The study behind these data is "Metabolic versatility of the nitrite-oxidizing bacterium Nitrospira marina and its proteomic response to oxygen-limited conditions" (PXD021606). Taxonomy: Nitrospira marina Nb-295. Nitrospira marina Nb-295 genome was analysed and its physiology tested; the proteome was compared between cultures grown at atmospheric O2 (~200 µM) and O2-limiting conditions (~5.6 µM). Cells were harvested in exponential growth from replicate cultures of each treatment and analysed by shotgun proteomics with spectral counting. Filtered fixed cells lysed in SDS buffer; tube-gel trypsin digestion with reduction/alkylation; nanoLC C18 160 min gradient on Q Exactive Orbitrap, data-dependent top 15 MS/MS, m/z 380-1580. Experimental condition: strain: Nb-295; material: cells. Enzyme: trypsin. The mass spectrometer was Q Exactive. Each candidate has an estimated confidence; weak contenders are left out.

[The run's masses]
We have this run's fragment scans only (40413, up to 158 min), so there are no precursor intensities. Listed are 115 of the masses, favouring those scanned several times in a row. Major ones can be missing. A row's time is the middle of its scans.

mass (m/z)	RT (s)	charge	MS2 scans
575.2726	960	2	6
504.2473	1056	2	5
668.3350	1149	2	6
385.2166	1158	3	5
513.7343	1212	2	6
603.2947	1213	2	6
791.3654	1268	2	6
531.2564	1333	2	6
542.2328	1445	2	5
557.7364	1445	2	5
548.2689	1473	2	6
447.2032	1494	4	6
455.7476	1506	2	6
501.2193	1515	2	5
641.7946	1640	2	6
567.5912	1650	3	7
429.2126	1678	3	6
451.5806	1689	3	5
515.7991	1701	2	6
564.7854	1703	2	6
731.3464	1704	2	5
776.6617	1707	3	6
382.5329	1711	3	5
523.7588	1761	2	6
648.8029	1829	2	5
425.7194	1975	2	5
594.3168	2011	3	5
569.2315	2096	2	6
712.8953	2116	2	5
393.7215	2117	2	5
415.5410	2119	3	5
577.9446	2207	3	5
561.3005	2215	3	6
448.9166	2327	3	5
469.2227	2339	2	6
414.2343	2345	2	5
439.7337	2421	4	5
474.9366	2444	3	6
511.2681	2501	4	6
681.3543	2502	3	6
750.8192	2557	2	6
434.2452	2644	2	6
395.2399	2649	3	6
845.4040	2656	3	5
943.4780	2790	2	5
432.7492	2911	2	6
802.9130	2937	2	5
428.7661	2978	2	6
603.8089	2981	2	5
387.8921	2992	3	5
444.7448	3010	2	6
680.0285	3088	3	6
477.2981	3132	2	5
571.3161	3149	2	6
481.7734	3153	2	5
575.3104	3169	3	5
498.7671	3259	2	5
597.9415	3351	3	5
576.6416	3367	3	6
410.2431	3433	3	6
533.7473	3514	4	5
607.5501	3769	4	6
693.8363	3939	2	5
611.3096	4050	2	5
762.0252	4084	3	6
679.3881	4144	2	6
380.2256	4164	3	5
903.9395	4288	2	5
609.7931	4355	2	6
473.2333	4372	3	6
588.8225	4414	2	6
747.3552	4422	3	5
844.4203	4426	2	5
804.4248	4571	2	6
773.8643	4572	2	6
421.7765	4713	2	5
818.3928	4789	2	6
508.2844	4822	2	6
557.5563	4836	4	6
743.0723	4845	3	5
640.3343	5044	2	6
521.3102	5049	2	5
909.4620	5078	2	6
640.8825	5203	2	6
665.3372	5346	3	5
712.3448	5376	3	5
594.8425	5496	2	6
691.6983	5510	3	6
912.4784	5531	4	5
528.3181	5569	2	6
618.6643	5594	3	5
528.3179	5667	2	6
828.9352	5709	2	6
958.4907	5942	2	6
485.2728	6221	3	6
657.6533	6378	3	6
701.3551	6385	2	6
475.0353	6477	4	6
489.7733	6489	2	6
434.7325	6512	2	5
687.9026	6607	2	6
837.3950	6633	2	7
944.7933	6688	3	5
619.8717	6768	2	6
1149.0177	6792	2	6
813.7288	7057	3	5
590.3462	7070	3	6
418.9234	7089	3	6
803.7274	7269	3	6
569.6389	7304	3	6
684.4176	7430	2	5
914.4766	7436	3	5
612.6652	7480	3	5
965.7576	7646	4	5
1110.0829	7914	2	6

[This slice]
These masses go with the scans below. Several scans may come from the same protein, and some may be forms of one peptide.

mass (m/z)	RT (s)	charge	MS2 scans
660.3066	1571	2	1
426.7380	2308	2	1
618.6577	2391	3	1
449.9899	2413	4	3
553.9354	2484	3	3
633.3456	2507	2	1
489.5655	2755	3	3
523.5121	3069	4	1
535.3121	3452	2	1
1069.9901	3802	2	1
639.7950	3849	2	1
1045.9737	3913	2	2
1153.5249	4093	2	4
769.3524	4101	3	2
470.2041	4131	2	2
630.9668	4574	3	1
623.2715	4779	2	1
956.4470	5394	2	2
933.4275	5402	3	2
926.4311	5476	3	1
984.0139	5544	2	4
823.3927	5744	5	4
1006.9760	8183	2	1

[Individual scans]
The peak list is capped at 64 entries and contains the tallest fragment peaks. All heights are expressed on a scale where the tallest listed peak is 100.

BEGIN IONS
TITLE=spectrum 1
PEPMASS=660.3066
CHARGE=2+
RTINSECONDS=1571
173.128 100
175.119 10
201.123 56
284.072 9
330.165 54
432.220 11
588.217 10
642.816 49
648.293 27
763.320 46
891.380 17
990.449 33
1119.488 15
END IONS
Shortlist: {"TVEVQN[+0.9840]TDAEGR": "99%"}
From: Probable cytosol aminopeptidase (pepA, A0A0K2G6Y2, Nitrospira moscoviensis)
Annotation: 173.128: a2, 175.119: y1, 201.123: b2, 330.165: b3, 432.220: y4, 648.293: y6, 763.320: y7, 891.380: y8, 990.449: y9, 1119.488: y10

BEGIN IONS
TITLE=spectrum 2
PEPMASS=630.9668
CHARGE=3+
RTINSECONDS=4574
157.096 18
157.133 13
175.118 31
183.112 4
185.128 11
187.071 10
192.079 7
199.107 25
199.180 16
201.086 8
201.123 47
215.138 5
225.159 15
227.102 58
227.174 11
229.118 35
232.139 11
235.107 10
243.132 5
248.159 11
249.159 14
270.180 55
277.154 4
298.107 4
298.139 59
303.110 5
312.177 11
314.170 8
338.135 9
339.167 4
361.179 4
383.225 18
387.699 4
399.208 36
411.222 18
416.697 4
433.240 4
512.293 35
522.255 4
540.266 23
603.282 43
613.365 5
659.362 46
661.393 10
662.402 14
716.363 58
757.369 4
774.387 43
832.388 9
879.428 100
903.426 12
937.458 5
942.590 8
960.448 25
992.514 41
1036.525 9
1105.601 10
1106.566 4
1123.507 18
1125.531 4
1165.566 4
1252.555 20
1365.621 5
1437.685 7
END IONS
Shortlist: {"VEPEAIEYGEN[+0.9840]FISHR": "99%"}
From: a variant or close relative of Putative Nitrite oxidoreductase, alpha subunit (NITMOv2_4033, A0A0K2GIJ5, Nitrospira moscoviensis)
Annotation: 175.118: y1, 201.123: a2, 229.118: b2, 298.139: PEA internal, 312.177: y2, 314.170: EAI internal, 387.699: y6++, 399.208: y3, 411.222: PEAI internal, 512.293: y4, 540.266: PEAIE internal, 659.362: y5, 757.369: y6-NH3, 774.387: y6, 903.426: y7, 960.448: y8, 1123.507: y9, 1252.555: y10, 1365.621: y11

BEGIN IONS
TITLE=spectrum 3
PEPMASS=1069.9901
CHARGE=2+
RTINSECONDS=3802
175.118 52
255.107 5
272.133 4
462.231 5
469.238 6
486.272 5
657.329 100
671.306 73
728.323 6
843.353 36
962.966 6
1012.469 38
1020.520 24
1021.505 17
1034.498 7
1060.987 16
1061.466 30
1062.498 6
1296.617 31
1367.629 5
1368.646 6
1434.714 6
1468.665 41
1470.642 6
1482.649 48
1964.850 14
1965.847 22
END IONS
Shortlist: {"DRGINDGDYVYVDGNPVDR": "99%"}
From: Putative Nitrite oxidoreductase, alpha subunit (NITMOv2_4033, A0A0K2GIJ5, Nitrospira moscoviensis)
Annotation: 175.118: y1, 255.107: b2-NH3, 272.133: b2, 469.238: y4-NH3, 486.272: y4, 657.329: y6, 671.306: b6, 728.323: b7, 843.353: b8, 1012.469: y18++, 1034.498: y9, 1060.987: precursor-H2O++, 1061.466: precursor-NH3++, 1296.617: y11, 1367.629: b12, 1468.665: y13, 1482.649: b13, 1964.850: b18, 1965.847: b18 isotope

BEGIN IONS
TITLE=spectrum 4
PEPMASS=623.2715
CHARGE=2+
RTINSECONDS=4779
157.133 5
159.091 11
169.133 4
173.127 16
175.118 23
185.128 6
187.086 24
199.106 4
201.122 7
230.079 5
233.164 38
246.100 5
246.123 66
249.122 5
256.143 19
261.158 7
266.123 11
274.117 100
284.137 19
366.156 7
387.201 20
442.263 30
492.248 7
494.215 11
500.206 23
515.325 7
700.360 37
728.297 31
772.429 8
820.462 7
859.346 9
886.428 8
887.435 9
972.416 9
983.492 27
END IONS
Shortlist: {"SWLMPMHQTD": "70%"}
From: Putative Nitrite oxidoreductase, alpha subunit (NITMOv2_4033, A0A0K2GIJ5, Nitrospira moscoviensis), if the peptide is right
Annotation: 159.091: Imm-W, 246.123: a2, 266.123: HQ internal, 274.117: b2, 366.156: PMH internal, 387.201: b3, 494.215: PMHQ internal, 500.206: y4, 728.297: y6, 859.346: y7, 972.416: y8

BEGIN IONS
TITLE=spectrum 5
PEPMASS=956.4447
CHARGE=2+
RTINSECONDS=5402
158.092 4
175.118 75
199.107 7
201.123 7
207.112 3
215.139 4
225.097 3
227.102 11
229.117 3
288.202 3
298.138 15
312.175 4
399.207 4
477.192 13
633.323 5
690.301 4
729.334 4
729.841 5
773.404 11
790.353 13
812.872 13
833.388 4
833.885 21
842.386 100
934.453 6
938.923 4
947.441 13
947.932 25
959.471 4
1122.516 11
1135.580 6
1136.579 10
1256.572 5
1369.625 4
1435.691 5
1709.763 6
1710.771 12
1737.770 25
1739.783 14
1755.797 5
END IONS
Relative to scan 2, this peptide measures about 21.00 Da heavier. The peaks in common include that scan's b2, y1, y2 and y3.
Shortlist: {"VEPEAIEYGENFISHR with a sodium ion in place of a proton (+21.982 Da); the site is not settled": "90%"}
From: a variant or close relative of Putative Nitrite oxidoreductase, alpha subunit (NITMOv2_4033, A0A0K2GIJ5, Nitrospira moscoviensis)
Annotation: 158.092: y1-NH3, 175.118: y1, 199.107: EP-CO internal, 201.123: a2, 225.097: SH internal, 227.102: EP internal, 229.117: b2, 312.175: y2, 399.207: y3, 477.192: b4, 773.404: y6, 790.353: b7, 833.388: y14-H2O++, 842.386: y14++, 947.441: precursor-H2O++, 947.932: precursor-NH3++, 959.471: y8, 1122.516: y9, 1435.691: y12, 1709.763: a15, 1737.770: b15

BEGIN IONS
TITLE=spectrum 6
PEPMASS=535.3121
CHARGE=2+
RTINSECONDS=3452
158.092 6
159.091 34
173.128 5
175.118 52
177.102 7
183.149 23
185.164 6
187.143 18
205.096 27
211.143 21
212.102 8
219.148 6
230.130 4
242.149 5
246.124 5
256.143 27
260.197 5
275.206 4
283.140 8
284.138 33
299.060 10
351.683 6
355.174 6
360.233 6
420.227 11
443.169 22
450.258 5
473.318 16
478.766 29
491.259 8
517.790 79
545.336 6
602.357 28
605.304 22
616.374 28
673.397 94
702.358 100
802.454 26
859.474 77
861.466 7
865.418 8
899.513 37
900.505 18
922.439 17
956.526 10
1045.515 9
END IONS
Shortlist: {"LPWAEIK[+57.0215]R": "90%"}
From: a variant or close relative of Putative Nitrite oxidoreductase, alpha subunit (NITMOv2_4033, A0A0K2GIJ5, Nitrospira moscoviensis)
Annotation: 158.092: y1-NH3, 159.091: Imm-W, 175.118: y1, 183.149: a2, 211.143: b2, 256.143: PW-CO internal, 284.138: PW internal, 355.174: PWA internal, 360.233: y2, 473.318: y3, 478.766: y7++, 602.357: y4, 673.397: y5, 859.474: y6, 956.526: y7

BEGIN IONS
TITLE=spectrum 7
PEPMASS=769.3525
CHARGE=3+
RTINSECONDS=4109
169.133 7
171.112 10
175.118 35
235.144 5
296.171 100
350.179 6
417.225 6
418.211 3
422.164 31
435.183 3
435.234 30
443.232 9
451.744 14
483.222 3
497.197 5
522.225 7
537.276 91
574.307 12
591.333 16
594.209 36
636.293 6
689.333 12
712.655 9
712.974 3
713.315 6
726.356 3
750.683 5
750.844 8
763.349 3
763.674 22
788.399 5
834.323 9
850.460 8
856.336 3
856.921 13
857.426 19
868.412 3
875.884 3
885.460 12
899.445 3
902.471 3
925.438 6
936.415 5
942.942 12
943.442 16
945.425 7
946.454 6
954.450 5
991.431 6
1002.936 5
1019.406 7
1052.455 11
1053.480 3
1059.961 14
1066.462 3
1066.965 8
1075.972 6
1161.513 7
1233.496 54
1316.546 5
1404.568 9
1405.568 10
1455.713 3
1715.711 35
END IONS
Shortlist: unassigned

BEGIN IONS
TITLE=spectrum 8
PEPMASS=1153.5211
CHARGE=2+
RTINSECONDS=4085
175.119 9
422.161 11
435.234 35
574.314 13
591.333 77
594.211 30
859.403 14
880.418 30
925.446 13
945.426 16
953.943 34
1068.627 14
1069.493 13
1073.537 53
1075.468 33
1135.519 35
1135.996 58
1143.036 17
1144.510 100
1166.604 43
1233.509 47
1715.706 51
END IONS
Shortlist: {"GINDGDYVYVDGNPVDRPYR, carrying a sodium ion in place of a proton (+21.982 Da) at an undetermined site": "40%"}
From: Putative Nitrite oxidoreductase, alpha subunit (NITMOv2_4033, A0A0K2GIJ5, Nitrospira moscoviensis), if the peptide is right
Annotation: 175.119: y1, 422.161: b4, 435.234: y3, 574.314: y4-NH3, 591.333: y4, 594.211: b6, 1073.537: y9, 1144.510: precursor-H2O++, 1233.509: b11, 1715.706: b16

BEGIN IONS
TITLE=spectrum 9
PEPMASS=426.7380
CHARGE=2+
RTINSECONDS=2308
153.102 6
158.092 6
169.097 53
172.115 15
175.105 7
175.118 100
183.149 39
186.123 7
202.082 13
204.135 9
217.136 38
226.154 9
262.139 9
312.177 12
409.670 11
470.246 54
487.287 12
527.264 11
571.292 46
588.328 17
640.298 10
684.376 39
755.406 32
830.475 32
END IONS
Shortlist: {"PALTGTHR": "99%"}
From: a variant or close relative of Putative Nitrite oxidoreductase, alpha subunit (NITMOv2_4033, A0A0K2GIJ5, Nitrospira moscoviensis)
Annotation: 158.092: y1-NH3, 169.097: b2, 175.118: y1, 312.177: y2, 470.246: y4, 571.292: y5, 684.376: y6, 755.406: y7

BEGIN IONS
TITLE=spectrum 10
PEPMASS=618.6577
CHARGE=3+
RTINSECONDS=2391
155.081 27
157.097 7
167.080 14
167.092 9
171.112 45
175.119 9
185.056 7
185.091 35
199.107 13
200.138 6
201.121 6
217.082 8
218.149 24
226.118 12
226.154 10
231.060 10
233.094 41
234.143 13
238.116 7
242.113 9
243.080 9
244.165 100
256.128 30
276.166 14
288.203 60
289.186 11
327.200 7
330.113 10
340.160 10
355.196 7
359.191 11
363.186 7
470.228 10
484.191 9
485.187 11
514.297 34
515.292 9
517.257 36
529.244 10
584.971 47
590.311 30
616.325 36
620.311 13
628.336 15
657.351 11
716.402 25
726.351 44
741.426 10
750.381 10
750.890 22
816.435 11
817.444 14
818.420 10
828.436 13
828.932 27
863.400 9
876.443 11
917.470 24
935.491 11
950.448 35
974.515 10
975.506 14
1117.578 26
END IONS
Shortlist: {"TPGVGEHQLH[+57.0215]INPQAAK": "25%", "TPGVGEHQIH[+57.0215]INPQAAK": "25%", "TPGVGEH[+57.0215]QLHINPQAAK": "15%"}
From: Putative Nitrite oxidoreductase, alpha subunit (NITMOv2_4033, A0A0K2GIJ5, Nitrospira moscoviensis), if the peptide is right
Annotation under the best match: 171.112: a2, 199.107: b2, 200.138: y2-H2O, 201.121: y2-NH3, 218.149: y2, 238.116: b3-H2O, 256.128: b3, 289.186: y3, 327.200: a4, 340.160: NPQ internal, 355.196: b4, 514.297: y5, 584.971: y16+++, 628.336: y6, 657.351: y11++, 741.426: y7, 750.381: y13++, 828.436: y15++, 828.932: y15++ isotope, 935.491: y8

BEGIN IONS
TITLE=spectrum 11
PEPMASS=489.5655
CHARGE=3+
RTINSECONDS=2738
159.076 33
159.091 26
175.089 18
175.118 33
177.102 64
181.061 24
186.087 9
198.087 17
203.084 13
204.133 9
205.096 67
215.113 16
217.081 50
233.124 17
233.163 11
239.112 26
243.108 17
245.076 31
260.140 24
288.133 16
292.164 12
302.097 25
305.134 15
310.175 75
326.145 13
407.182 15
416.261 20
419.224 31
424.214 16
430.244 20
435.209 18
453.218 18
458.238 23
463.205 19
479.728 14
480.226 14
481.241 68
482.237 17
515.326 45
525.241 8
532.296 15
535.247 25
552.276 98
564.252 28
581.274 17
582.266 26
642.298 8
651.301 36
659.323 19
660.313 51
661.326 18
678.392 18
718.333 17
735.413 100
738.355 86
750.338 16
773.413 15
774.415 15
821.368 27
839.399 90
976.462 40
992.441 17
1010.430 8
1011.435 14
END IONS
Shortlist: {"FGTGQHTWAGNYK": "99%"}
From: Putative Nitrite oxidoreductase, alpha subunit (NITMOv2_4033, A0A0K2GIJ5, Nitrospira moscoviensis)
Annotation: 159.076: GT internal, 159.091: Imm-W, 177.102: a2, 186.087: GQ internal, 205.096: b2, 239.112: HT internal, 243.108: AGN internal, 288.133: b3-H2O, 292.164: y2-H2O, 310.175: y2, 424.214: y3, 479.728: y8-H2O++, 480.226: y8-NH3++, 481.241: y4, 535.247: y5-NH3, 552.276: y5, 581.274: y10++, 651.301: y12-H2O++, 660.313: y12++, 738.355: y6, 839.399: y7, 976.462: y8

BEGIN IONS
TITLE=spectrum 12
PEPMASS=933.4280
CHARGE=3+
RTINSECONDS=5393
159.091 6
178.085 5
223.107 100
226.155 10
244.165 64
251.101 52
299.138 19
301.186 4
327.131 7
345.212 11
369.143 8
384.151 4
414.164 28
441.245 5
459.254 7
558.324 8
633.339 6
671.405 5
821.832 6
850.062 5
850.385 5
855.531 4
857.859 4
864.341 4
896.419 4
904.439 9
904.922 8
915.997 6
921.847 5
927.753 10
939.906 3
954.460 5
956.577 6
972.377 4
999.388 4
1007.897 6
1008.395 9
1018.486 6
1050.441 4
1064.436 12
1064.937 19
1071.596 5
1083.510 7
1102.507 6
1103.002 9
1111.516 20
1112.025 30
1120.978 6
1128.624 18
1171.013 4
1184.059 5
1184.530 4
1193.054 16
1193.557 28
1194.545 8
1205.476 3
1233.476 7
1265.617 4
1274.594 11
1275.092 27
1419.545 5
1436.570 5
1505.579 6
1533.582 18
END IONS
Shortlist: {"SYYYGEEVGYWNHGDTALIVNTPK, carrying a sodium ion in place of a proton (+21.982 Da) at an undetermined site": "90%"}
From: Putative Nitrite oxidoreductase, alpha subunit (NITMOv2_4033, A0A0K2GIJ5, Nitrospira moscoviensis)
Annotation: 159.091: Imm-W, 223.107: a2, 226.155: y2-H2O, 244.165: y2, 251.101: b2, 299.138: YY-CO internal, 327.131: YY internal, 345.212: y3, 414.164: b3, 441.245: y4-H2O, 459.254: y4, 558.324: y5, 633.339: y12++, 671.405: y6, 850.062: y22+++, 855.531: y8, 864.341: b14++, 921.847: b15++, 927.753: precursor-NH3+++, 956.577: y9, 972.377: b16++, 999.388: b17-NH3++, 1007.897: b17++, 1008.395: b17++ isotope, 1018.486: y18++, 1064.436: b18++, 1064.937: b18++ isotope, 1071.596: y10, 1102.507: y20-H2O++, 1103.002: y20-NH3++, 1111.516: y20++, 1112.025: y20++ isotope, 1120.978: b19++, 1128.624: y11, 1184.059: y21-H2O++, 1184.530: y21-NH3++, 1193.054: y21++, 1193.557: y21++ isotope, 1205.476: a10, 1233.476: b10, 1274.594: y22++, 1275.092: y22++ isotope, 1419.545: b11, 1533.582: b12

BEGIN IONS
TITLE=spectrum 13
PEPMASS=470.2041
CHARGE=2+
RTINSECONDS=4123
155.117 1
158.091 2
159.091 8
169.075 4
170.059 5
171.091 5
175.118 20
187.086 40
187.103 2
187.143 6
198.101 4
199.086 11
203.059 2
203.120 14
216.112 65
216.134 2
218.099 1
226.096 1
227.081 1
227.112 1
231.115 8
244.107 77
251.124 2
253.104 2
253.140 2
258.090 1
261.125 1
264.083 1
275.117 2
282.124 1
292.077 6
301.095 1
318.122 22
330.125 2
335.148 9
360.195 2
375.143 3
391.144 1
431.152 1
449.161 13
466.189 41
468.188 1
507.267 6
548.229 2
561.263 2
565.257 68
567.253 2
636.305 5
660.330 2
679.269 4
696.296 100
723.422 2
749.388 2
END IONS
Shortlist: {"GWMVMC[+57.0215]R": "95%"}
From: a variant or close relative of Putative Nitrite oxidoreductase, alpha subunit (NITMOv2_4033, A0A0K2GIJ5, Nitrospira moscoviensis)
Annotation: 158.091: y1-NH3, 159.091: Imm-W, 175.118: y1, 203.120: MV-CO internal, 216.112: a2, 226.096: b2-H2O, 231.115: MV internal, 244.107: b2, 264.083: MC[+57.0215]-CO internal, 292.077: MC[+57.0215] internal, 318.122: y2-NH3, 335.148: y2, 375.143: b3, 391.144: VMC[+57.0215] internal, 449.161: y3-NH3, 466.189: y3, 548.229: y4-NH3, 565.257: y4, 679.269: y5-NH3, 696.296: y5

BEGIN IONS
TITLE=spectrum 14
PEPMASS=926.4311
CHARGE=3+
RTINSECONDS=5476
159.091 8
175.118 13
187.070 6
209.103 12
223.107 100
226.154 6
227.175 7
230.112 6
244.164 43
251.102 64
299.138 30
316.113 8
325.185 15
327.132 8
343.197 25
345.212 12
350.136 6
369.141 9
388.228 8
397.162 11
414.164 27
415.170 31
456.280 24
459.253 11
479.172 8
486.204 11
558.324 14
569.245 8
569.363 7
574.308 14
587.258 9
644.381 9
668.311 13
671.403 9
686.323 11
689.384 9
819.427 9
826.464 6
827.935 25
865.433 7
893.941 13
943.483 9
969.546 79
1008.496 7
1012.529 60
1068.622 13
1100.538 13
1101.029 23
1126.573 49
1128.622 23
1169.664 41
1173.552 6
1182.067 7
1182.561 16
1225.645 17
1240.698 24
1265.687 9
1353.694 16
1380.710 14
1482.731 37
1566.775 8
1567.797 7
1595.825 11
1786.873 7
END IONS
Against scan 12, the neutral mass is about 20.99 Da lighter. Recurring here: scan 12's b2, b3, y2, y3, y4, y5, y6 and y11. Moved by the same mass, divided by the ion's charge: that scan's y20++ to 1101.029, y21++ to 1182.561.
Shortlist: {"SYYYGEEVGYWN[+0.9840]HGDTALIVNTPK": "99%"}
From: Putative Nitrite oxidoreductase, alpha subunit (NITMOv2_4033, A0A0K2GIJ5, Nitrospira moscoviensis)
Annotation: 159.091: Imm-W, 223.107: a2, 226.154: y2-H2O, 244.164: y2, 251.102: b2, 316.113: GEE internal, 345.212: y3, 350.136: YGE internal, 414.164: b3, 459.253: y4, 558.324: y5, 671.403: y6, 865.433: y15++, 893.941: y16++, 943.483: y17++, 1101.029: y20++, 1128.622: y11, 1173.552: y21-H2O++, 1182.561: y21++, 1265.687: y12, 1380.710: y13, 1566.775: y14, 1786.873: y16

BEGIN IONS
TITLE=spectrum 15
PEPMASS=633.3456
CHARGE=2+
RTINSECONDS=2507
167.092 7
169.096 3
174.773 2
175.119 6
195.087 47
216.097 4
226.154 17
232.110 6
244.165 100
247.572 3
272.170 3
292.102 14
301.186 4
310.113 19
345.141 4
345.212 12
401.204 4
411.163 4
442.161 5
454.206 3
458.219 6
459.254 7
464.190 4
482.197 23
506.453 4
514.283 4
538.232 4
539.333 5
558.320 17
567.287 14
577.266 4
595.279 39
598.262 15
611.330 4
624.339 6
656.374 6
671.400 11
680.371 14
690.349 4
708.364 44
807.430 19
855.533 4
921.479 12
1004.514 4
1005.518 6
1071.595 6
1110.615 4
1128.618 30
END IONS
Relative to scan 14, the neutral mass is about 1511.59 Da lighter. The peaks in common include scan 14's y2, y3, y4, y5, y6 and y11.
Shortlist: {"HGDTALIVNTPK": "99%"}
From: Putative Nitrite oxidoreductase, alpha subunit (NITMOv2_4033, A0A0K2GIJ5, Nitrospira moscoviensis)
Annotation: 167.092: a2, 195.087: b2, 216.097: NT internal, 226.154: y2-H2O, 244.165: y2, 292.102: b3-H2O, 310.113: b3, 345.141: GDTA internal, 345.212: y3, 401.204: DTAL internal, 411.163: b4, 454.206: a5, 459.254: y4, 464.190: b5-H2O, 482.197: b5, 558.320: y5, 567.287: a6, 577.266: b6-H2O, 595.279: b6, 624.339: precursor-H2O++, 671.400: y6, 680.371: a7, 690.349: b7-H2O, 708.364: b7, 807.430: b8, 855.533: y8, 921.479: b9, 1004.514: b10-H2O, 1071.595: y10, 1110.615: y11-H2O, 1128.618: y11

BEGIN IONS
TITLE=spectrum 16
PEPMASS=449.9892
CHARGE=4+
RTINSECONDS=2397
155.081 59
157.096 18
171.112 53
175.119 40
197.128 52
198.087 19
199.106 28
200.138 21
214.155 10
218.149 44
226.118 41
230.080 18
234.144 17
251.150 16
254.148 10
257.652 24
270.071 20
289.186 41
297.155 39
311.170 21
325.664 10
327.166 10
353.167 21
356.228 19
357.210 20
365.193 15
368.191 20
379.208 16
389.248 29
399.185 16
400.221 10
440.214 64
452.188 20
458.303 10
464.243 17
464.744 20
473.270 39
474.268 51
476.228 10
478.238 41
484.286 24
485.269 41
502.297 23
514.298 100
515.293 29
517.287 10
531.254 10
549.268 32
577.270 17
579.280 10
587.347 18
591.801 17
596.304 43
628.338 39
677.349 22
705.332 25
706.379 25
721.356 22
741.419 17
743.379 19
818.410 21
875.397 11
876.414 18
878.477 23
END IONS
Shortlist: {"TPGVGEHQLHINPQAAK": "45%", "TPGVGEHQIHINPQAAK": "45%"}
From: Putative Nitrite oxidoreductase, alpha subunit (NITMOv2_4033, A0A0K2GIJ5, Nitrospira moscoviensis)
Annotation under the best match: 171.112: a2, 199.106: b2, 200.138: y2-H2O, 218.149: y2, 254.148: PGV internal, 257.652: y5++, 289.186: y3, 297.155: PQA internal, 311.170: PGVG internal, 365.193: HIN internal, 368.191: PQAA internal, 379.208: HQL internal, 440.214: PGVGE internal, 452.188: GEHQ internal, 514.298: y5, 577.270: PGVGEH internal, 628.338: y6, 741.419: y7, 878.477: y8

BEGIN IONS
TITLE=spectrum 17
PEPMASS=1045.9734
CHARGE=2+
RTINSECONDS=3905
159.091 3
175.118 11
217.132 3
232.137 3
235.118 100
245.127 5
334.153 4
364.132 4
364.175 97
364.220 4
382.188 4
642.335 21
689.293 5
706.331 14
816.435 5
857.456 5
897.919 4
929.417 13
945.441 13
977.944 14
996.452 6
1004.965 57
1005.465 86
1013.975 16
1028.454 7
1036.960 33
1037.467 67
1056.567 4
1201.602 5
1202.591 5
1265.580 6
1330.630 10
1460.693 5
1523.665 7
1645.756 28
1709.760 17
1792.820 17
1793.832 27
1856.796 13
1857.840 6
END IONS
Shortlist: {"HPFWEETNESKPM[+15.9949]WTR": "90%"}
From: Putative Nitrite oxidoreductase, alpha subunit (NITMOv2_4033, A0A0K2GIJ5, Nitrospira moscoviensis)
Annotation: 159.091: Imm-W, 175.118: y1, 217.132: PF-CO internal, 235.118: b2, 245.127: PF internal, 334.153: FW internal, 364.175: b3-H2O, 382.188: b3, 642.335: y5-CH4SO, 689.293: PFWEE internal, 706.331: y5, 857.456: y7-CH4SO, 1013.975: precursor-CH4SO++, 1036.960: precursor-H2O++, 1037.467: precursor-NH3++, 1265.580: y10, 1330.630: y11-CH4SO, 1523.665: y12, 1645.756: y13-CH4SO, 1709.760: y13, 1792.820: y14-CH4SO, 1793.832: y14-CH4SO isotope, 1856.796: y14

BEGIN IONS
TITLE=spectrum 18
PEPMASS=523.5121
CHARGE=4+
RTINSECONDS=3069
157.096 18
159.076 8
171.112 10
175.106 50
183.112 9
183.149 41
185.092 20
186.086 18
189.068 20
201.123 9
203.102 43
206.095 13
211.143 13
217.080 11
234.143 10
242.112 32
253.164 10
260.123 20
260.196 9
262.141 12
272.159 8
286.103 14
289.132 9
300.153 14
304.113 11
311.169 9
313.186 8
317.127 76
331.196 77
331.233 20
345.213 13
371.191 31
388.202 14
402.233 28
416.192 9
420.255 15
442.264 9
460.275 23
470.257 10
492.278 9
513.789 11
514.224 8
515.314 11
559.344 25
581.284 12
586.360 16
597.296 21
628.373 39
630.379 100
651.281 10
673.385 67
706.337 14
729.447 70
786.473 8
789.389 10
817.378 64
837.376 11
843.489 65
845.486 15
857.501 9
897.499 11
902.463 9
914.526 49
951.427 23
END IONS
Shortlist: {"IRPDDYGIPITAQHHDDK": "85%"}
From: a variant or close relative of Putative Nitrite oxidoreductase, alpha subunit (NITMOv2_4033, A0A0K2GIJ5, Nitrospira moscoviensis)
Annotation: 253.164: b2-NH3, 262.141: y2, 514.224: y4, 581.284: y10++, 597.296: b5, 651.281: y5, 789.389: a7, 817.378: b7, 951.427: y8

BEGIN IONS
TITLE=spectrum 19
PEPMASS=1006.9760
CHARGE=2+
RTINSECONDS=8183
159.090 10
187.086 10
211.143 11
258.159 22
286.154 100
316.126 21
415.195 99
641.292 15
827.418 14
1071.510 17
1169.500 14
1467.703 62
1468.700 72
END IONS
Shortlist: {"VWEMPLWDEYFEQLK": "90%"}
From: Probable cytosol aminopeptidase (pepA, A0A0K2G6Y2, Nitrospira moscoviensis)
Annotation: 159.090: Imm-W, 211.143: PL internal, 258.159: a2, 286.154: b2, 316.126: WE internal, 415.195: b3, 641.292: PLWDE internal, 827.418: y6, 1071.510: y8, 1467.703: y11, 1468.700: y11 isotope

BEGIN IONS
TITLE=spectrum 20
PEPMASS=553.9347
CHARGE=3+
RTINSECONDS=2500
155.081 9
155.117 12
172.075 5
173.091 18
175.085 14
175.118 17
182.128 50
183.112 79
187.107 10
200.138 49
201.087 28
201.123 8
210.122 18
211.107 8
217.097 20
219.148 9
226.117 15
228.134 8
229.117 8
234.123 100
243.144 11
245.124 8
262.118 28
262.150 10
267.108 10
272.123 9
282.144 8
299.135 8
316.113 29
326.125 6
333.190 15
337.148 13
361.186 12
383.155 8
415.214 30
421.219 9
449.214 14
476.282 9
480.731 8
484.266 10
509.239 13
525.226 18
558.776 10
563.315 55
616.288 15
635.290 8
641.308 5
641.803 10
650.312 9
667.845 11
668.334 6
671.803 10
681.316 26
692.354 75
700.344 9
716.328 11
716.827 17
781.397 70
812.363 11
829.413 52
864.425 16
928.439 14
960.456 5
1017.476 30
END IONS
Shortlist: {"NFVENKM[+15.9949]PE[+14.0157]AHWK": "25%"}
From: Putative Nitrite oxidoreductase, alpha subunit (NITMOv2_4033, A0A0K2GIJ5, Nitrospira moscoviensis), if the peptide is right
Annotation: 234.123: a2, 262.118: b2, 333.190: y2, 361.186: b3, 449.214: PE[+14.0157]AH internal, 635.290: PE[+14.0157]AHW internal, 641.308: y10-H2O++, 641.803: y10-NH3++, 650.312: y10++, 781.397: y6, 928.439: y7

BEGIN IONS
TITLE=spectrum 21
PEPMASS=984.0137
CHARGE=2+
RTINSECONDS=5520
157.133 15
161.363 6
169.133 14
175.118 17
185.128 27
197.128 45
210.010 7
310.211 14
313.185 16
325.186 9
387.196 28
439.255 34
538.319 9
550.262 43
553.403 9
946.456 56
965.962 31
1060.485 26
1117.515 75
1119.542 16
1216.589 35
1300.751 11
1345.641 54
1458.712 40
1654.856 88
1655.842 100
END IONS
Shortlist: {"ALQPVIEVGNPLGEYPDR": "99%"}
From: a variant or close relative of Putative Nitrite oxidoreductase, alpha subunit (NITMOv2_4033, A0A0K2GIJ5, Nitrospira moscoviensis)
Annotation: 157.133: a2, 169.133: PV-CO internal, 175.118: y1, 185.128: b2, 197.128: PV internal, 310.211: PVI internal, 313.185: b3, 325.186: QPV internal, 387.196: y3, 439.255: PVIE internal, 538.319: PVIEV internal, 550.262: y4, 946.456: y8, 1117.515: y10, 1216.589: y11, 1345.641: y12, 1458.712: y13

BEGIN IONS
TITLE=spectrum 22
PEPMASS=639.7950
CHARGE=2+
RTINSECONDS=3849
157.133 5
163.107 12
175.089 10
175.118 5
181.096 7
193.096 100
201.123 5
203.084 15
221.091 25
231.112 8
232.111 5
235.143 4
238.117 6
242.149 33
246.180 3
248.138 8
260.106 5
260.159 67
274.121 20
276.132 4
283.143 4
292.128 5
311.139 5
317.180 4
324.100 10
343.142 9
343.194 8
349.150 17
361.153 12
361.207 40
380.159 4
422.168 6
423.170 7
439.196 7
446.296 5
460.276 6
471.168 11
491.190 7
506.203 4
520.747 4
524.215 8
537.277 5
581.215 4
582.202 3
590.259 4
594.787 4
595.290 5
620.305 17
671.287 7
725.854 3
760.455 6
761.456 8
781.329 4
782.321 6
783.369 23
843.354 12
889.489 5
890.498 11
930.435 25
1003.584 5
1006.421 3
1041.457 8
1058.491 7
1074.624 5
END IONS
Shortlist: {"GYQFYC[+57.0215]VTP[+15.9949]K": "75%"}
From: Putative Nitrite oxidoreductase, alpha subunit (NITMOv2_4033, A0A0K2GIJ5, Nitrospira moscoviensis), if the peptide is right
Annotation: 193.096: a2, 201.123: VT internal, 221.091: b2, 232.111: C[+57.0215]V-CO internal, 242.149: y2-H2O, 248.138: QF-CO internal, 260.106: C[+57.0215]V internal, 260.159: y2, 276.132: QF internal, 283.143: FY-CO internal, 292.128: YQ internal, 311.139: FY internal, 324.100: YC[+57.0215] internal, 343.142: C[+57.0215]VT-H2O internal, 343.194: y3-H2O, 349.150: b3, 361.153: C[+57.0215]VT internal, 361.207: y3, 423.170: YC[+57.0215]V internal, 439.196: YQF internal, 460.276: y4, 471.168: FYC[+57.0215] internal, 520.747: y8-H2O++, 524.215: YC[+57.0215]VT internal, 620.305: y5, 783.369: y6, 930.435: y7, 1058.491: y8

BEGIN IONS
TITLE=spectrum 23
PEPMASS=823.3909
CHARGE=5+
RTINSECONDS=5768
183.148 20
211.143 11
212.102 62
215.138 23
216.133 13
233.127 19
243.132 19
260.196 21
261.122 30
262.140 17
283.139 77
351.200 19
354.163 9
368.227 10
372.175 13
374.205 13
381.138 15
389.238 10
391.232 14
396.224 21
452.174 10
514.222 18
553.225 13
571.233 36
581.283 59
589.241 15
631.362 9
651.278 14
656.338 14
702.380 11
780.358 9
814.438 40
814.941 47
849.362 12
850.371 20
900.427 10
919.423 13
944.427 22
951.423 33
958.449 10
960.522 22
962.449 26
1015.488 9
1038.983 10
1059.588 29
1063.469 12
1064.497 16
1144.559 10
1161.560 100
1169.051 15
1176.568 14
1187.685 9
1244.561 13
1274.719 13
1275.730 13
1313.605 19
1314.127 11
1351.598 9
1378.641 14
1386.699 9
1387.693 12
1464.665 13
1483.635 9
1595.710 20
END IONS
Shortlist: {"GPEC[+57.0215]TPYLPNAIM[+15.9949]TTNPYVRPDDYGIPITAQHHDDK": "80%"}
From: a variant or close relative of Putative Nitrite oxidoreductase, alpha subunit (NITMOv2_4033, A0A0K2GIJ5, Nitrospira moscoviensis), if the peptide is right
Annotation: 262.140: y2, 283.139: PNA internal, 374.205: PYL internal, 396.224: LPNA internal, 514.222: y4, 581.283: y10++, 651.278: y5, 656.338: PYLPNA internal, 850.371: y7, 951.423: y8, 1038.983: y18++, 1064.497: y9, 1161.560: y10, 1169.051: y20++, 1313.605: b12

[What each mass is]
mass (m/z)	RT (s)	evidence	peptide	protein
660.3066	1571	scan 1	TVEVQN[+0.9840]TDAEGR	pepA
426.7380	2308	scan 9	PALTGTHR	a variant or close relative of Putative Nitrite oxidoreductase, alpha subunit (A0A0K2GIJ5)
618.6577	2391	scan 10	TPGVGEHQLH[+57.0215]INPQAAK (only a guess)	Putative Nitrite oxidoreductase, alpha subunit (A0A0K2GIJ5), if the peptide is right
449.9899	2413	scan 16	TPGVGEHQLHINPQAAK (I or L uncertain)	Putative Nitrite oxidoreductase, alpha subunit (A0A0K2GIJ5)
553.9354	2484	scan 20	NFVENKM[+15.9949]PE[+14.0157]AHWK (only a guess)	Putative Nitrite oxidoreductase, alpha subunit (A0A0K2GIJ5), if the peptide is right
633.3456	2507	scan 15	HGDTALIVNTPK	Putative Nitrite oxidoreductase, alpha subunit (A0A0K2GIJ5)
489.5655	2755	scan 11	FGTGQHTWAGNYK	Putative Nitrite oxidoreductase, alpha subunit (A0A0K2GIJ5)
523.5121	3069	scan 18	IRPDDYGIPITAQHHDDK	a variant or close relative of Putative Nitrite oxidoreductase, alpha subunit (A0A0K2GIJ5)
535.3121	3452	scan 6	LPWAEIK[+57.0215]R	a variant or close relative of Putative Nitrite oxidoreductase, alpha subunit (A0A0K2GIJ5)
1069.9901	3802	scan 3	DRGINDGDYVYVDGNPVDR	Putative Nitrite oxidoreductase, alpha subunit (A0A0K2GIJ5)
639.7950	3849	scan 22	GYQFYC[+57.0215]VTP[+15.9949]K (uncertain)	Putative Nitrite oxidoreductase, alpha subunit (A0A0K2GIJ5), if the peptide is right
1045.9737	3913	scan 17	HPFWEETNESKPM[+15.9949]WTR	Putative Nitrite oxidoreductase, alpha subunit (A0A0K2GIJ5)
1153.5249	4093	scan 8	GINDGDYVYVDGNPVDRPYR and a sodium ion in place of a proton (+21.982 Da), position not fixed by the fragments (only a guess)	Putative Nitrite oxidoreductase, alpha subunit (A0A0K2GIJ5), if the peptide is right
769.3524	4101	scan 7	unassigned	-
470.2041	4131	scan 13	GWMVMC[+57.0215]R	a variant or close relative of Putative Nitrite oxidoreductase, alpha subunit (A0A0K2GIJ5)
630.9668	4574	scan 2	VEPEAIEYGEN[+0.9840]FISHR	a variant or close relative of Putative Nitrite oxidoreductase, alpha subunit (A0A0K2GIJ5)
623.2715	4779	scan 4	SWLMPMHQTD (uncertain)	Putative Nitrite oxidoreductase, alpha subunit (A0A0K2GIJ5), if the peptide is right
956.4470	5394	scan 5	VEPEAIEYGENFISHR with a sodium ion in place of a proton (+21.982 Da); the site is not settled	a variant or close relative of Putative Nitrite oxidoreductase, alpha subunit (A0A0K2GIJ5)
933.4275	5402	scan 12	SYYYGEEVGYWNHGDTALIVNTPK, carrying a sodium ion in place of a proton (+21.982 Da) at an undetermined site	Putative Nitrite oxidoreductase, alpha subunit (A0A0K2GIJ5)
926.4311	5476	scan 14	SYYYGEEVGYWN[+0.9840]HGDTALIVNTPK	Putative Nitrite oxidoreductase, alpha subunit (A0A0K2GIJ5)
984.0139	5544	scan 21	ALQPVIEVGNPLGEYPDR	a variant or close relative of Putative Nitrite oxidoreductase, alpha subunit (A0A0K2GIJ5)
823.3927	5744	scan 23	GPEC[+57.0215]TPYLPNAIM[+15.9949]TTNPYVRPDDYGIPITAQHHDDK (uncertain)	a variant or close relative of Putative Nitrite oxidoreductase, alpha subunit (A0A0K2GIJ5), if the peptide is right
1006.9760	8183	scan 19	VWEMPLWDEYFEQLK	pepA

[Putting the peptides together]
- Scans 1 and 19: 2 peptides of Probable cytosol aminopeptidase (pepA, A0A0K2G6Y2, Nitrospira moscoviensis). These scans cover residues 345-356 and 417-431 of its 502 residues.
- Scans 2, 3, 5, 6, 9, 11, 12, 13, 14, 15, 16, 17, 18 and 21: 12 peptides of Putative Nitrite oxidoreductase, alpha subunit (NITMOv2_4033, A0A0K2GIJ5, Nitrospira moscoviensis) or of its close relatives. Scans 4, 8, 10, 20, 22 and 23 may belong here too.